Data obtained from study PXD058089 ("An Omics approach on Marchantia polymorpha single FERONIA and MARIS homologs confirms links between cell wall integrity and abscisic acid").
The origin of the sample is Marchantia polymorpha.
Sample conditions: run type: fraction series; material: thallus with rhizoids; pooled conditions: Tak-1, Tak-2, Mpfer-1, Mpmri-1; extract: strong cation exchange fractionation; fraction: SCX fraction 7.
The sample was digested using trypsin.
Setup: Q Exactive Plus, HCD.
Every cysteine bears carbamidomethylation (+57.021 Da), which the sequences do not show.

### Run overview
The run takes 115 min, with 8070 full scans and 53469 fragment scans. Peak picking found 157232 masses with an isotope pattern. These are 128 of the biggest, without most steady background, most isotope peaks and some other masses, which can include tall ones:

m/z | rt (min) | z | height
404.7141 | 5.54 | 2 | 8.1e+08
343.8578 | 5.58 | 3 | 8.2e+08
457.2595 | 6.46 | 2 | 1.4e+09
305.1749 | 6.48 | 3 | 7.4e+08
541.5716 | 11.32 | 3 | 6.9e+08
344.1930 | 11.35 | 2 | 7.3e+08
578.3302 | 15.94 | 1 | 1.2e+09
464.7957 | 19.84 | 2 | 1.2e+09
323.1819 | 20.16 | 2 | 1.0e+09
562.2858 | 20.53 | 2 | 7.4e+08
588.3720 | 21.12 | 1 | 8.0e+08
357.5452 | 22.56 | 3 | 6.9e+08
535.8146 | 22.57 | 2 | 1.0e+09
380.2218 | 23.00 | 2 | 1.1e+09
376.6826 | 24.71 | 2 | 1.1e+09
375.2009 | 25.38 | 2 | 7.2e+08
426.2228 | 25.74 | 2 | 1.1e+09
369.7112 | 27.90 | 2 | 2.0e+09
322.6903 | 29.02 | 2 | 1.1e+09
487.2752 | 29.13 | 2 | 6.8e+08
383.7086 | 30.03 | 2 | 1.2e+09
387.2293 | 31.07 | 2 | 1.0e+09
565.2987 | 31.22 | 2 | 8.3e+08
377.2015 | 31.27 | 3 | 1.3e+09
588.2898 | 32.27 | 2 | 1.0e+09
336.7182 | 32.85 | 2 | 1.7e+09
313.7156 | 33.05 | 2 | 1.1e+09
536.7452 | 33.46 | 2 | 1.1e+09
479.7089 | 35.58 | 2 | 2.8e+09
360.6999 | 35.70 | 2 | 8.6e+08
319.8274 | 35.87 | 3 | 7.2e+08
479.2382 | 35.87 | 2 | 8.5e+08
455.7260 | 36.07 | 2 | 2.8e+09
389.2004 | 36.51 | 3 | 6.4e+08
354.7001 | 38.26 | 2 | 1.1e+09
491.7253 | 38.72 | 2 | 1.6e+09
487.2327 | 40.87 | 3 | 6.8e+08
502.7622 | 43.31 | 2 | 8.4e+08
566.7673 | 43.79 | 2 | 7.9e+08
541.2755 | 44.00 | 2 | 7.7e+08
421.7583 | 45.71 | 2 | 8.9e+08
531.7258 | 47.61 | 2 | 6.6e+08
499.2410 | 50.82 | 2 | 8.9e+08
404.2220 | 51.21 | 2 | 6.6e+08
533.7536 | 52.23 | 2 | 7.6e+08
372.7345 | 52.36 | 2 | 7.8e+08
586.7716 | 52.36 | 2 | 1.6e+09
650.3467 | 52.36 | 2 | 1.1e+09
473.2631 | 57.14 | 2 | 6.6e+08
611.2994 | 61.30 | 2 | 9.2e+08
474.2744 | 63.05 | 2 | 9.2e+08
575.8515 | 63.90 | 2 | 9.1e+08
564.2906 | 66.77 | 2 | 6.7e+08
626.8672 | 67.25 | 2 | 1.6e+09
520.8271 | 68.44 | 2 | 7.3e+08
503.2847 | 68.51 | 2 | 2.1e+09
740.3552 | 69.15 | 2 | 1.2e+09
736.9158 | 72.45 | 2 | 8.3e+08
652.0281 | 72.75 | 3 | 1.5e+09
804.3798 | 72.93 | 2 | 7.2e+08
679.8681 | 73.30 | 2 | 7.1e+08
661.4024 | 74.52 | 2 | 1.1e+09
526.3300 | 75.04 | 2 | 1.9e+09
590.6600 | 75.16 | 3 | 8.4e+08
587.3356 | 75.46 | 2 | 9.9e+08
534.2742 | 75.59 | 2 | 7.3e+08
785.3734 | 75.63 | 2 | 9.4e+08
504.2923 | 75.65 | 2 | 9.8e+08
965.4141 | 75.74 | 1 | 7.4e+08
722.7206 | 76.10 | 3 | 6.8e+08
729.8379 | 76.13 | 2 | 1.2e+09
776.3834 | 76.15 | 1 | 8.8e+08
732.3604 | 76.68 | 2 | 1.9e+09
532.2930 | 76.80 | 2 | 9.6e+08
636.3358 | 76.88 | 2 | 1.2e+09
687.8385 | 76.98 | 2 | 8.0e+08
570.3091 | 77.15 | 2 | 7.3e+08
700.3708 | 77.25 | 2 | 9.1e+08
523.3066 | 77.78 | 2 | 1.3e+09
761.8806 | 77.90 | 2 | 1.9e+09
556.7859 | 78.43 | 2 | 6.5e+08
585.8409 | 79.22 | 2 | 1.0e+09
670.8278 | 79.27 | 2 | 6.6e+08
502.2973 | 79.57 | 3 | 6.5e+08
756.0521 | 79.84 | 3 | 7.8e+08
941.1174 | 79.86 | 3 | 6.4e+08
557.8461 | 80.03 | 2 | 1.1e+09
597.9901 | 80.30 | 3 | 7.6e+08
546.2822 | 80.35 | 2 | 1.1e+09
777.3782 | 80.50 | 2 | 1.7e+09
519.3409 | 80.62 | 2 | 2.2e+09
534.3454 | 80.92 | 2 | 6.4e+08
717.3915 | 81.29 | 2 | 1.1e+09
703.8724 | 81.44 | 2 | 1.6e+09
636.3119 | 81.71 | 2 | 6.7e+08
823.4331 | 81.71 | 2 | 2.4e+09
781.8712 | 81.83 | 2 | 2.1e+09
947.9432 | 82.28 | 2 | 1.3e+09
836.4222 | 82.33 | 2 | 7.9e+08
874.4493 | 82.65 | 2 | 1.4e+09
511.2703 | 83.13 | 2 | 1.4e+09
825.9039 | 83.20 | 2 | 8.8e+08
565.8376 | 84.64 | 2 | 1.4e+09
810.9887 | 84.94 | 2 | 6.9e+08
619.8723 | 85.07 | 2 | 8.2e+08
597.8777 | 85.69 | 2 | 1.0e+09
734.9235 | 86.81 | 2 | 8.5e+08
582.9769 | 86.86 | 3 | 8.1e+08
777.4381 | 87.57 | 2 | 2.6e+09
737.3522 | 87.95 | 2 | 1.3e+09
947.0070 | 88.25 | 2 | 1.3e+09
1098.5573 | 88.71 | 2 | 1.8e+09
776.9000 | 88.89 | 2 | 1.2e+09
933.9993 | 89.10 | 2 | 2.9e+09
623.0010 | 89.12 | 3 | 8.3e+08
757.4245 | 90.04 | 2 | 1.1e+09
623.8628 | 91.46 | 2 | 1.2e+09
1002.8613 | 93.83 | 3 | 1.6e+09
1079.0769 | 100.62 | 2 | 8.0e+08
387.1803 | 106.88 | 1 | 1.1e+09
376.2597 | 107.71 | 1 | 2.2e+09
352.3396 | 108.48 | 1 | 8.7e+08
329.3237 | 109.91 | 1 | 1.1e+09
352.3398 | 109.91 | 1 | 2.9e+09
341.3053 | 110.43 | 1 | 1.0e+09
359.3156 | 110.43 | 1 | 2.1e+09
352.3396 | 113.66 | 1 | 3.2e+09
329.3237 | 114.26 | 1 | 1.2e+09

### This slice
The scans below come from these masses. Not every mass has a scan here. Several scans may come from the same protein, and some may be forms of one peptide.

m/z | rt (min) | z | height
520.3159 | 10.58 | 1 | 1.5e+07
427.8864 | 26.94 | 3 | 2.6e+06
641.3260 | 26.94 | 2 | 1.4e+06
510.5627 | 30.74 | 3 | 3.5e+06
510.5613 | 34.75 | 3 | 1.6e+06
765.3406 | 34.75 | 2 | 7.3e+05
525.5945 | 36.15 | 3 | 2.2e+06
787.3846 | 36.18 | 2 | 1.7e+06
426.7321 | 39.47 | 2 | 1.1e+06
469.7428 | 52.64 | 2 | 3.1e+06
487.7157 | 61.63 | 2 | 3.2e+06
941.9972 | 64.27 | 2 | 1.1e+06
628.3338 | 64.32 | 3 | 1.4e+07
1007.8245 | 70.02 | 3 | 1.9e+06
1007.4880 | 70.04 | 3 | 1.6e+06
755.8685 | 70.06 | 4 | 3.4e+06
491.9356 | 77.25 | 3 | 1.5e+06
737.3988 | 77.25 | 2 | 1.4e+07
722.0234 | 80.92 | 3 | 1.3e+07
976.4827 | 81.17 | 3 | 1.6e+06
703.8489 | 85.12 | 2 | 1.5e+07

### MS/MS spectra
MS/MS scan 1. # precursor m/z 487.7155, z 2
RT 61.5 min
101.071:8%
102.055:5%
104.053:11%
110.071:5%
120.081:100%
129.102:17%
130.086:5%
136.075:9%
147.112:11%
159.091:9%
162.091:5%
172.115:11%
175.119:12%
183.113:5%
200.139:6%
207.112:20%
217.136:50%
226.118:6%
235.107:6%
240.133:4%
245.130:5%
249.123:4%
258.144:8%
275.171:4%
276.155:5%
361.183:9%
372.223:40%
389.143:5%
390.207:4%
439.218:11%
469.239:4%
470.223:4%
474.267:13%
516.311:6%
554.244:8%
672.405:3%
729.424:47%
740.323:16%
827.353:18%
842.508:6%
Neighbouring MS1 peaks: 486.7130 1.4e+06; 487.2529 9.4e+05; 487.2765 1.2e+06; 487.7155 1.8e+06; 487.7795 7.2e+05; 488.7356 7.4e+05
Call: FSWDYEK
Posterior probability: 99%
Could also be: none in contention
Interpreted peaks:
120.08 F immonium
207.11 a2
827.35 y6
129.10 y1-18
740.32 y5
147.11 y1
439.22 y3
159.09 W immonium
136.08 Y immonium
258.14 y2-18
554.24 y4
235.11 b2
130.09 y1-17
389.14 int SWD
276.16 y2
102.06 E immonium

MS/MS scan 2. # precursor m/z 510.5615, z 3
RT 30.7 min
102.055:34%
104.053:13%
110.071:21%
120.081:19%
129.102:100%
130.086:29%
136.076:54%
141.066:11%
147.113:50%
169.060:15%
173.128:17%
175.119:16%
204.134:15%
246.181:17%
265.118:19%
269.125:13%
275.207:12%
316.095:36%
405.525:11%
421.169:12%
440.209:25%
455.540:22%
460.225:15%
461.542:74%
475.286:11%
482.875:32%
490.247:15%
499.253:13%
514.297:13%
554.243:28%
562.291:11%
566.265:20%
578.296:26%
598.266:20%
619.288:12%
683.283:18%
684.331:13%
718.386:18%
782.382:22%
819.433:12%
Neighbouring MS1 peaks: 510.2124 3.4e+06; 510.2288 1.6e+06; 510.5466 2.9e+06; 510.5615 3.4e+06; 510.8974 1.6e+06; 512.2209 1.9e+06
Call: KSPDAANYEMM[Oxidation]TR
Posterior probability: 50%
Could also be: KSPDAANYEM[Oxidation]MTR, 40%
The doubt is over which residue is modified.
Interpreted peaks, taking the likeliest candidate:
136.08 Y immonium
102.06 E immonium
554.24 y4
683.28 y5
175.12 y1
490.25 y4-64
684.33 b7
104.05 M immonium
499.25 b5
619.29 y5-64

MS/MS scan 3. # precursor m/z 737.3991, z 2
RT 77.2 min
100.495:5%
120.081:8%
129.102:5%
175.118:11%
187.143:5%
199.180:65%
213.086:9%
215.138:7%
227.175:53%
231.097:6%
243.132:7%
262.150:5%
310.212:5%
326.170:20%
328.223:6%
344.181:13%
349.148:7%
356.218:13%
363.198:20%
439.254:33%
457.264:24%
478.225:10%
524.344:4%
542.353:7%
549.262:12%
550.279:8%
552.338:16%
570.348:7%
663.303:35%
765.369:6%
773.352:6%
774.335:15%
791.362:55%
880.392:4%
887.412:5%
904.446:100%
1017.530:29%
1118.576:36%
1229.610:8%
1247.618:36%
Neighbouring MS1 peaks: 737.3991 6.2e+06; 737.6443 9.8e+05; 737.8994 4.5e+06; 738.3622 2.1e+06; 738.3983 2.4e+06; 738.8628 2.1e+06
Call: LLETILQNADTSR
Posterior probability: 99%
Could also be: none in contention
Interpreted peaks:
904.45 y8
199.18 a2
791.36 y7
227.18 b2
1118.58 y10
1247.62 y11
663.30 y6
439.25 b4-18
1017.53 y9
457.26 b4
363.20 y3
326.17 int LET-18
552.34 b5-18
774.34 y7-17
356.22 b3
344.18 int LET
549.26 y5
175.12 y1
478.23 y4
213.09 int ET-18
1229.61 y11-18
570.35 b5
215.14 int TI
243.13 int LE
542.35 a5
773.35 y7-18
231.10 int ET
328.22 a3
262.15 y2
887.41 y8-17
187.14 int TI-28

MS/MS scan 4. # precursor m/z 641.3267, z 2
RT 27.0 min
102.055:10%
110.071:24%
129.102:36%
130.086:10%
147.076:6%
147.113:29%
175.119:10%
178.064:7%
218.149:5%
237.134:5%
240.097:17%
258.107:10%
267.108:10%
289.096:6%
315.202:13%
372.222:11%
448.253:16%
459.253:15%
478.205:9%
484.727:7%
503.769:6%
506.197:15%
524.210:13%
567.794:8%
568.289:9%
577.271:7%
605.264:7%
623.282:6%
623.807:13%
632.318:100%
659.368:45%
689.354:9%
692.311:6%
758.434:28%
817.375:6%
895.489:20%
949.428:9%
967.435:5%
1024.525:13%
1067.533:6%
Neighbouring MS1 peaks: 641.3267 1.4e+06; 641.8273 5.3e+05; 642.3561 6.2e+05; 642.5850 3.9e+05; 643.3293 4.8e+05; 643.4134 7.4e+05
Call: EQEHVSISGPAK
Posterior probability: 99%
Could also be: none in contention
Interpreted peaks:
632.32 precursor-18^2+
659.37 y7
129.10 y1-18
147.11 y1
758.43 y8
110.07 H immonium
895.49 y9
240.10 b2-18
448.25 y9^2+
459.25 y5
506.20 b4-18
524.21 b4
315.20 y3
1024.53 y10
372.22 y4
267.11 int EH
130.09 y1-17
258.11 b2
102.06 a1
568.29 y11-17^2+
949.43 b9-18
567.79 y11-18^2+
605.26 b5-18
503.77 y10-18^2+
623.28 b5
692.31 b6-18
218.15 y2
967.44 b9
237.13 int HV

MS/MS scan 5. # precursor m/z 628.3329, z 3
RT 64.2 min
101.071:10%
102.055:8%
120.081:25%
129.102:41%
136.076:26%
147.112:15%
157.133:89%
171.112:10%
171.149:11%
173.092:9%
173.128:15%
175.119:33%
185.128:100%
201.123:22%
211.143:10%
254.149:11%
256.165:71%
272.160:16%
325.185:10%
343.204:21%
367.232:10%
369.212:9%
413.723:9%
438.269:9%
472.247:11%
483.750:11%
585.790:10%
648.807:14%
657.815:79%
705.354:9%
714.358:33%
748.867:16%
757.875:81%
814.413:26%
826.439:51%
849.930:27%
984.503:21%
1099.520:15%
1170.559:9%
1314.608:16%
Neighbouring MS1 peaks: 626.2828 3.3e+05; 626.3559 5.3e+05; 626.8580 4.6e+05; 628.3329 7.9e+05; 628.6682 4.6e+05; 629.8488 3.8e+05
Call: ALALSLGSADGTPKEEAPR
Posterior probability: 99%
Could also be: none in contention
Interpreted peaks:
185.13 b2
157.13 a2
757.88 y15^2+
657.82 y13^2+
256.17 b3
826.44 y7
714.36 y14^2+
175.12 y1
849.93 y17^2+
814.41 y16^2+
201.12 int LS
984.50 y9
343.20 y3
1314.61 y13
272.16 int ALS
748.87 y15-18^2+
173.13 int LS-28
1099.52 y10
648.81 y13-18^2+
483.75 y9-18^2+
472.25 y4
254.15 int ALS-18
585.79 y11^2+
171.11 int LG
438.27 b5-18
1170.56 y11
413.72 y7^2+
705.35 y14-18^2+
102.06 E immonium

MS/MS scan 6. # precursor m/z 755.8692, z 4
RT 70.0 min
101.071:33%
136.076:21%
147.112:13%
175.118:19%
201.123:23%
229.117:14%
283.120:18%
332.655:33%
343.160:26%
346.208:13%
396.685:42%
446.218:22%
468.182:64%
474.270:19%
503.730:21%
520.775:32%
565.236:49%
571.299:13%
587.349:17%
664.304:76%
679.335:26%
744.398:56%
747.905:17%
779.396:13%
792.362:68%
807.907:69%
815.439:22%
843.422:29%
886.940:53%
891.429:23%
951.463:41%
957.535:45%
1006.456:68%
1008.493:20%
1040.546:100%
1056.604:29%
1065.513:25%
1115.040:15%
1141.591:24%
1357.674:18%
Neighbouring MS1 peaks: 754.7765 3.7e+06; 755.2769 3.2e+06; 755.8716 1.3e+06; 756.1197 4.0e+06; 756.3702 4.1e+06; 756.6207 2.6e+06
Call: HNTDPVQVDLESAGSLSETPQAPENTKR
Posterior probability: 99%
Could also be: none in contention
Interpreted peaks:
1040.55 y9
664.30 b6
807.91 y15^2+
792.36 b7
1006.46 b9
468.18 b4
744.40 y6
886.94 y17^2+
565.24 b5
396.69 b7^2+
951.46 y18^2+
332.66 b6^2+
101.07 Q immonium
520.78 y9^2+
843.42 y16^2+
343.16 int QVD
679.34 y12^2+
1065.51 y20^2+
1141.59 y10
891.43 b8
201.12 int SL
446.22 b8^2+
815.44 y7
503.73 b9^2+
175.12 y1
283.12 b5^2+
1357.67 y12
1115.04 y21^2+
229.12 int DL
571.30 y10^2+
779.40 y14^2+
Probable co-eluting peptide: VGNGQVEQLIQQAK (2+, m/z 756.41): y1 147.11, y3 346.21, y5 587.35, y8 957.54, y9 1056.60

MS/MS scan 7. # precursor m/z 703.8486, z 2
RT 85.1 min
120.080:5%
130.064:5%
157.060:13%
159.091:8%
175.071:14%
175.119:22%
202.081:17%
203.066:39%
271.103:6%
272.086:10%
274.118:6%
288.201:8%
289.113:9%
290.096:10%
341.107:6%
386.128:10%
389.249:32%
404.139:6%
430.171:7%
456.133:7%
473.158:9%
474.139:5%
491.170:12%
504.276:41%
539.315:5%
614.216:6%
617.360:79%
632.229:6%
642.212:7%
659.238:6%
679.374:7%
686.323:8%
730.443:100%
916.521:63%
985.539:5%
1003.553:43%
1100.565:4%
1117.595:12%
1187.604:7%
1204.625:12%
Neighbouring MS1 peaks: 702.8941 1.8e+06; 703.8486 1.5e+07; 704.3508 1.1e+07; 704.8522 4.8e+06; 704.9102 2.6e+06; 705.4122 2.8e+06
Call: SDSNSWLLDTLR
Posterior probability: 99%
Could also be: none in contention
Interpreted peaks:
730.44 y6
617.36 y5
916.52 y7
1003.55 y8
504.28 y4
203.07 b2
389.25 y3
175.12 y1
202.08 int SN
175.07 a2
1117.60 y9
1204.63 y10
491.17 b5
272.09 b3-18
290.10 b3
386.13 b4-18
473.16 b5-18
289.11 int SNS
159.09 W immonium
288.20 y2
1187.60 y10-17
271.10 int SNS-18
659.24 b6-18
404.14 b4
274.12 int SW
985.54 y8-18
1100.57 y9-17

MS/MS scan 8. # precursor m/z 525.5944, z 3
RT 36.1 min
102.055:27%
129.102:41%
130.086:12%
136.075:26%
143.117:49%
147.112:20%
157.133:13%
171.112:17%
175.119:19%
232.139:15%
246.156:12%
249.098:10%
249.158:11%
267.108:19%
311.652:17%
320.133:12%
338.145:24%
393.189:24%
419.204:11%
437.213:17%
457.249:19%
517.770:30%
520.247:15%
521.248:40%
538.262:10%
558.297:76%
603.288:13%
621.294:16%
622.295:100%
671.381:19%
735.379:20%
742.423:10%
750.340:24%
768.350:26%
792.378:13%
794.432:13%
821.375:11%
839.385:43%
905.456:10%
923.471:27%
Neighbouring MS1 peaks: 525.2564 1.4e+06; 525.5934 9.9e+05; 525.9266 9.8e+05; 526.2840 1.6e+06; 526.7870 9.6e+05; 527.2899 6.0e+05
Call: EHAVTTEAITQM[Oxidation]AR as its M+1 isotope
Posterior probability: 99%
Could also be: none in contention
Interpreted peaks:
622.30 y5
558.30 y5-64
143.12 int AV-28
839.39 b8
521.25 y4
102.06 a1
768.35 b7
750.34 b7-18
393.19 y3
338.15 b3
735.38 y6
175.12 y1
671.38 y6-64
267.11 b2
457.25 y4-64
437.21 b4
311.65 y5^2+
171.11 int AV
621.29 b6-18
520.25 b5-18
246.16 y2
320.13 b3-18
821.38 b8-18
419.20 b4-18
249.10 b2-18
742.42 y7-64
538.26 b5

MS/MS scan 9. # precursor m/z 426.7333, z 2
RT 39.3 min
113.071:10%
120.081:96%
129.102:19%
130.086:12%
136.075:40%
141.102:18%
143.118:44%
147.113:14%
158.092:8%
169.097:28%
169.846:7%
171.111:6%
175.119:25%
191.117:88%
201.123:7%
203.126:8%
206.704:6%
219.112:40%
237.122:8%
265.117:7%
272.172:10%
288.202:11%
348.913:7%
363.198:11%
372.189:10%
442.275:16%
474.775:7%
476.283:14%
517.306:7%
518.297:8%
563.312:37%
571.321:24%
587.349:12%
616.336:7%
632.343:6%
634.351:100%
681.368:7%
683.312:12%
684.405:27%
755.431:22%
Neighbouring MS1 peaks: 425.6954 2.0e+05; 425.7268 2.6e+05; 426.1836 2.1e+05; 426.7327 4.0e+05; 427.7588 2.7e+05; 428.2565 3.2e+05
Call: AFASLTSR
Posterior probability: 90%
Could also be: none in contention
Interpreted peaks:
634.35 y6
120.08 F immonium
191.12 a2
219.11 b2
563.31 y5
175.12 y1
476.28 y4
363.20 y3
158.09 y1-17
616.34 y6-18
201.12 int SL

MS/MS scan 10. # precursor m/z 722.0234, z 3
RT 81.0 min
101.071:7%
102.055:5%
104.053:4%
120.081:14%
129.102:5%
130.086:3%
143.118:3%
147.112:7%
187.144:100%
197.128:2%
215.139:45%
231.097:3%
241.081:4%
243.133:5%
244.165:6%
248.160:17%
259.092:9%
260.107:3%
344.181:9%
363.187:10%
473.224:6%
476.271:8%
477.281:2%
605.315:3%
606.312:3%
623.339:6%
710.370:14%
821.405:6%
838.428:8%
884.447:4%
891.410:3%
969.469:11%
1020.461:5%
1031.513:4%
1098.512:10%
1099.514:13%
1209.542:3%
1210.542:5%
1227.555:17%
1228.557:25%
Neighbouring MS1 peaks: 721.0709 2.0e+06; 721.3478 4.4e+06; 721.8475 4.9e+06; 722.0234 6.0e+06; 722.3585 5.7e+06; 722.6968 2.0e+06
Call: KDLQLDGNFLEEENQFPK
Posterior probability: 90%
Could also be: none in contention
Interpreted peaks:
120.08 F immonium
101.07 Q immonium
147.11 y1
244.17 y2
129.10 y1-18
102.06 E immonium
1020.46 y8
1031.51 b9
884.45 b8
891.41 y7
130.09 y1-17

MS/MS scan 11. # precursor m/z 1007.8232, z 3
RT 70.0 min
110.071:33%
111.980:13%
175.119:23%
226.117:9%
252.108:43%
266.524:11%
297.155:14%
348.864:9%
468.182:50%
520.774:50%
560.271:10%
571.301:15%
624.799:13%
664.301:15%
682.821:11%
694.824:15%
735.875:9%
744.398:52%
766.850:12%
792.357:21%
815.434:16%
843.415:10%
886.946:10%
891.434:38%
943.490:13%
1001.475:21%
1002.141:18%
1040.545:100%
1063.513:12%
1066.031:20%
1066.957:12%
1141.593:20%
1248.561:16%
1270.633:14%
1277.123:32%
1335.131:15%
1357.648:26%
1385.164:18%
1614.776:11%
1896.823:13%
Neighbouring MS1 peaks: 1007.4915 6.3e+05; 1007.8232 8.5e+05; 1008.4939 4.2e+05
Call: HNTDPVQVDLESAGSLSETPQAPENTKR as its M+1 isotope
Posterior probability: 99%
Could also be: none in contention
Interpreted peaks:
1040.55 y9
744.40 y6
468.18 b4
520.77 y9^2+
252.11 b2
891.43 b8
110.07 H immonium
1277.12 y24^2+
1357.65 y12
175.12 y1
792.36 b7
1001.48 precursor-18^3+
1141.59 y10
1385.16 y26^2+
1248.56 b11
815.43 y7
694.82 b13-18^2+
571.30 y10^2+
664.30 b6
297.16 int PQA
1270.63 y11
624.80 b11^2+
943.49 y8
766.85 b15-18^2+
1614.78 y15
886.95 y17^2+
843.42 y16^2+
560.27 b10^2+
226.12 int PQ
735.88 y13^2+

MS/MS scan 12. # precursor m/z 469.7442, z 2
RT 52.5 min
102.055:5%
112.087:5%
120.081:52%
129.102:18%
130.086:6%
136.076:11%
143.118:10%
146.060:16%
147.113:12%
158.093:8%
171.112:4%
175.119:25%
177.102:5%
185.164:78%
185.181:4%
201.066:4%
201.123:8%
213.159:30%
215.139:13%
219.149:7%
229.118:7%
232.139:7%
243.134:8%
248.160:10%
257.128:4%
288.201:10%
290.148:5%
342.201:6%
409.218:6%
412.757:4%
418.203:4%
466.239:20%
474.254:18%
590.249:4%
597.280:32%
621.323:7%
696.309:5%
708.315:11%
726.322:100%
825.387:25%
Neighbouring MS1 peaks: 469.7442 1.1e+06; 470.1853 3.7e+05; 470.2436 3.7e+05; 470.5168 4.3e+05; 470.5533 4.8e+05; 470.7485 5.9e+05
Call: IVEMGFSR
Posterior probability: 99%
Could also be: none in contention
Interpreted peaks:
726.32 y6
185.16 a2
120.08 F immonium
597.28 y5
213.16 b2
825.39 y7
175.12 y1
466.24 y4
708.32 y6-18
201.12 int VE-28
158.09 y1-17
229.12 int VE
409.22 y3
342.20 b3
102.06 E immonium
112.09 R-17 immonium

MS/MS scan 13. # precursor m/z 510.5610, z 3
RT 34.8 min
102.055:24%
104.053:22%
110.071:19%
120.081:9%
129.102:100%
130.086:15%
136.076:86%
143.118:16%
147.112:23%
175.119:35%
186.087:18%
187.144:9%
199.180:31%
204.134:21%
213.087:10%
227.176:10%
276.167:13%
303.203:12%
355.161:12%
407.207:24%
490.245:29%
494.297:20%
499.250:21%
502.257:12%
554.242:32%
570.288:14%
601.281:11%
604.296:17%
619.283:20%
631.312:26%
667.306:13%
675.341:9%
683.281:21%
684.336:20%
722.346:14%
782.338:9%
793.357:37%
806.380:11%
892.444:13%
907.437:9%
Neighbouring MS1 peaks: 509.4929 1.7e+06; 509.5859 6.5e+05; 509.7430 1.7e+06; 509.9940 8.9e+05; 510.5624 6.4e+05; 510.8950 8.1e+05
Call: KSPDAANYEM[Oxidation]MTR
Posterior probability: 95%
Could also be: none in contention
Interpreted peaks:
136.08 Y immonium
175.12 y1
554.24 y4
490.25 y4-64
102.06 E immonium
407.21 y3
104.05 M immonium
499.25 b5
683.28 y5
684.34 b7
619.28 y5-64
570.29 b6
276.17 y2
667.31 b7-17
355.16 int PDAA

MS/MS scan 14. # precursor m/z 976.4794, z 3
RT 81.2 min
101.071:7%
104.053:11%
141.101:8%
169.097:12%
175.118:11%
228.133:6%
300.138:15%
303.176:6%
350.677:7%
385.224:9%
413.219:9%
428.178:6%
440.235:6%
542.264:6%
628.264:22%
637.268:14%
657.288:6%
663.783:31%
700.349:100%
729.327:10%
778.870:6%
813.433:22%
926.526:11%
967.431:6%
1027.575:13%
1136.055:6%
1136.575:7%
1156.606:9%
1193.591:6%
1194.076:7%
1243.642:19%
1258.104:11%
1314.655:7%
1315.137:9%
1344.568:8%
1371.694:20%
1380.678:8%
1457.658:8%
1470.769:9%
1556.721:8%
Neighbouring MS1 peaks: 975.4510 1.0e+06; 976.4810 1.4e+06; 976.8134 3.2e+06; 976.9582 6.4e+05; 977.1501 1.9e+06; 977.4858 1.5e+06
Call: APMIEDGDSQQTALVQSETLIPYHQR
Posterior probability: 98%
Could also be: none in contention
Interpreted peaks:
700.35 y5
813.43 y6
1371.69 y11
1243.64 y10
300.14 b3
1027.58 y8
169.10 b2
104.05 M immonium
1258.10 y22^2+
926.53 y7
175.12 y1
1470.77 y12
413.22 b4
1156.61 y9
385.22 a4
1457.66 b14
1344.57 b13
141.10 a2
1556.72 b15
1314.66 y23^2+
350.68 y5^2+
101.07 Q immonium
228.13 int VQ
542.26 b5
440.24 y3
1193.59 y21^2+
657.29 b6
303.18 y2
1136.06 y20^2+

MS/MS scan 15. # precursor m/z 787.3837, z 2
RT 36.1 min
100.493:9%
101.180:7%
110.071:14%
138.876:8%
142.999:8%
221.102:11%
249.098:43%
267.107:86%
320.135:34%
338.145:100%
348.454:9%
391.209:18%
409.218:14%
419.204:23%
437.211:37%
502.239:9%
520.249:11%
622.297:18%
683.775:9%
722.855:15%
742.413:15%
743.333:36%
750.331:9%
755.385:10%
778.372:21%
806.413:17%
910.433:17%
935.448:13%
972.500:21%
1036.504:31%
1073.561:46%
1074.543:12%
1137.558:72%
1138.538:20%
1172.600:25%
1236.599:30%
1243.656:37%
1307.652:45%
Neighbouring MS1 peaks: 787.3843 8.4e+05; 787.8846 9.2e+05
Call: EHAVTTEAITQM[Oxidation]AR
Posterior probability: 99%
Could also be: none in contention
Interpreted peaks:
338.15 b3
267.11 b2
1137.56 y10
1307.65 y12
249.10 b2-18
437.21 b4
1243.66 y12-64
320.14 b3-18
1036.50 y9
1236.60 y11
419.20 b4-18
778.37 precursor-18^2+
972.50 y9-64
622.30 y5
806.41 y7
722.86 y13^2+
742.41 y7-64
409.22 a4
110.07 H immonium
935.45 y8
520.25 b5-18
755.39 precursor-64^2+
750.33 b7-18

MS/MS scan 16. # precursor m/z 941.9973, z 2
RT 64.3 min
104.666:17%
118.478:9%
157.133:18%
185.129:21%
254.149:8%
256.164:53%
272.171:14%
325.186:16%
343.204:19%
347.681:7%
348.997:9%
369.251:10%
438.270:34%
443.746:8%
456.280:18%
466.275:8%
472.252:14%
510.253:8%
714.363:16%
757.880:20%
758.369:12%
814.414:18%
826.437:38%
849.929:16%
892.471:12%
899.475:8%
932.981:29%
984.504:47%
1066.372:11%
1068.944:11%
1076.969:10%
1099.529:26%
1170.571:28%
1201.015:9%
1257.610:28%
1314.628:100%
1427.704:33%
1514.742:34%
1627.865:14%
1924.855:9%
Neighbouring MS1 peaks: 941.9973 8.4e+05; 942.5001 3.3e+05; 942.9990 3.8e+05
The same neutral mass as scan 5, at another charge and at about the same time. The peaks in common include scan 5's y9, y10, y11, y13, y14^2+, y15^2+, y16^2+ and y17^2+.
Call: ALALSLGSADGTPKEEAPR
Posterior probability: 99%
Could also be: none in contention
Interpreted peaks:
1314.63 y13
256.16 b3
984.50 y9
826.44 y7
1514.74 y15
438.27 b5-18
1427.70 y14
932.98 precursor-18^2+
1257.61 y12
1170.57 y11
1099.53 y10
185.13 b2
757.88 y15^2+
343.20 y3
157.13 a2
456.28 b5
814.41 y16^2+
714.36 y14^2+
849.93 y17^2+
272.17 y2
472.25 y4
369.25 b4
899.48 b10

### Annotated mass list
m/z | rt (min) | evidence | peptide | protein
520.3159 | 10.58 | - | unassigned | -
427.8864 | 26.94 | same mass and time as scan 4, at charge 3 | EQEHVSISGPAK | HECT-type E3 ubiquitin transferase (A0AAF6BCC7)
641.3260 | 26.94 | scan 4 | EQEHVSISGPAK | HECT-type E3 ubiquitin transferase (A0AAF6BCC7)
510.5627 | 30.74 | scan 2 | KSPDAANYEMM[Oxidation]TR (site uncertain) | HECT-type E3 ubiquitin transferase (A0AAF6BCC7)
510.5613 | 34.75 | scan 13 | KSPDAANYEM[Oxidation]MTR | HECT-type E3 ubiquitin transferase (A0AAF6BCC7)
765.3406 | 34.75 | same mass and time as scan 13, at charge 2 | KSPDAANYEM[Oxidation]MTR | HECT-type E3 ubiquitin transferase (A0AAF6BCC7)
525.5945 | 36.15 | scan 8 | EHAVTTEAITQM[Oxidation]AR as its M+1 isotope | HECT-type E3 ubiquitin transferase (A0AAF6BCC7)
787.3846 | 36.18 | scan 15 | EHAVTTEAITQM[Oxidation]AR | HECT-type E3 ubiquitin transferase (A0AAF6BCC7)
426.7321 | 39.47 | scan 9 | AFASLTSR | HECT-type E3 ubiquitin transferase (A0AAF6BCC7)
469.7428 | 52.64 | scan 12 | IVEMGFSR | HECT-type E3 ubiquitin transferase (A0AAF6BCC7)
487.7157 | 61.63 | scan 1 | FSWDYEK | HECT-type E3 ubiquitin transferase (A0AAF6BCC7)
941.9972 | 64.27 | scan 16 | ALALSLGSADGTPKEEAPR | HECT-type E3 ubiquitin transferase (A0AAF6BCC7)
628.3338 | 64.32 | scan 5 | ALALSLGSADGTPKEEAPR | HECT-type E3 ubiquitin transferase (A0AAF6BCC7)
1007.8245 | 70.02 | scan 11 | HNTDPVQVDLESAGSLSETPQAPENTKR as its M+1 isotope | HECT-type E3 ubiquitin transferase (A0AAF6BCC7)
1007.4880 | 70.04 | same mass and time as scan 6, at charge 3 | HNTDPVQVDLESAGSLSETPQAPENTKR | HECT-type E3 ubiquitin transferase (A0AAF6BCC7)
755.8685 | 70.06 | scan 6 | HNTDPVQVDLESAGSLSETPQAPENTKR | HECT-type E3 ubiquitin transferase (A0AAF6BCC7)
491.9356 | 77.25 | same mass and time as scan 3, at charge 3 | LLETILQNADTSR | HECT-type E3 ubiquitin transferase (A0AAF6BCC7)
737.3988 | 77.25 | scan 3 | LLETILQNADTSR | HECT-type E3 ubiquitin transferase (A0AAF6BCC7)
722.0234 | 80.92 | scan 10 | KDLQLDGNFLEEENQFPK | HECT-type E3 ubiquitin transferase (A0AAF6BCC7)
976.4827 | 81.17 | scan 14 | APMIEDGDSQQTALVQSETLIPYHQR | HECT-type E3 ubiquitin transferase (A0AAF6BCC7)
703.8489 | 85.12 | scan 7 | SDSNSWLLDTLR | HECT-type E3 ubiquitin transferase (A0AAF6BCC7)

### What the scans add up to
- Scans 1, 2, 3, 4, 5, 6, 7, 8, 9, 10, 11, 12, 13, 14, 15 and 16: 12 peptides of HECT-type E3 ubiquitin transferase (Mp_4g21620, A0AAF6BCC7). These scans cover residues 37-43, 68-85, 265-272, 485-510, 764-776, 994-1007, 1014-1054, 1078-1089, 1200-1211, 1327-1334 and 1372-1390 of its 3945 residues.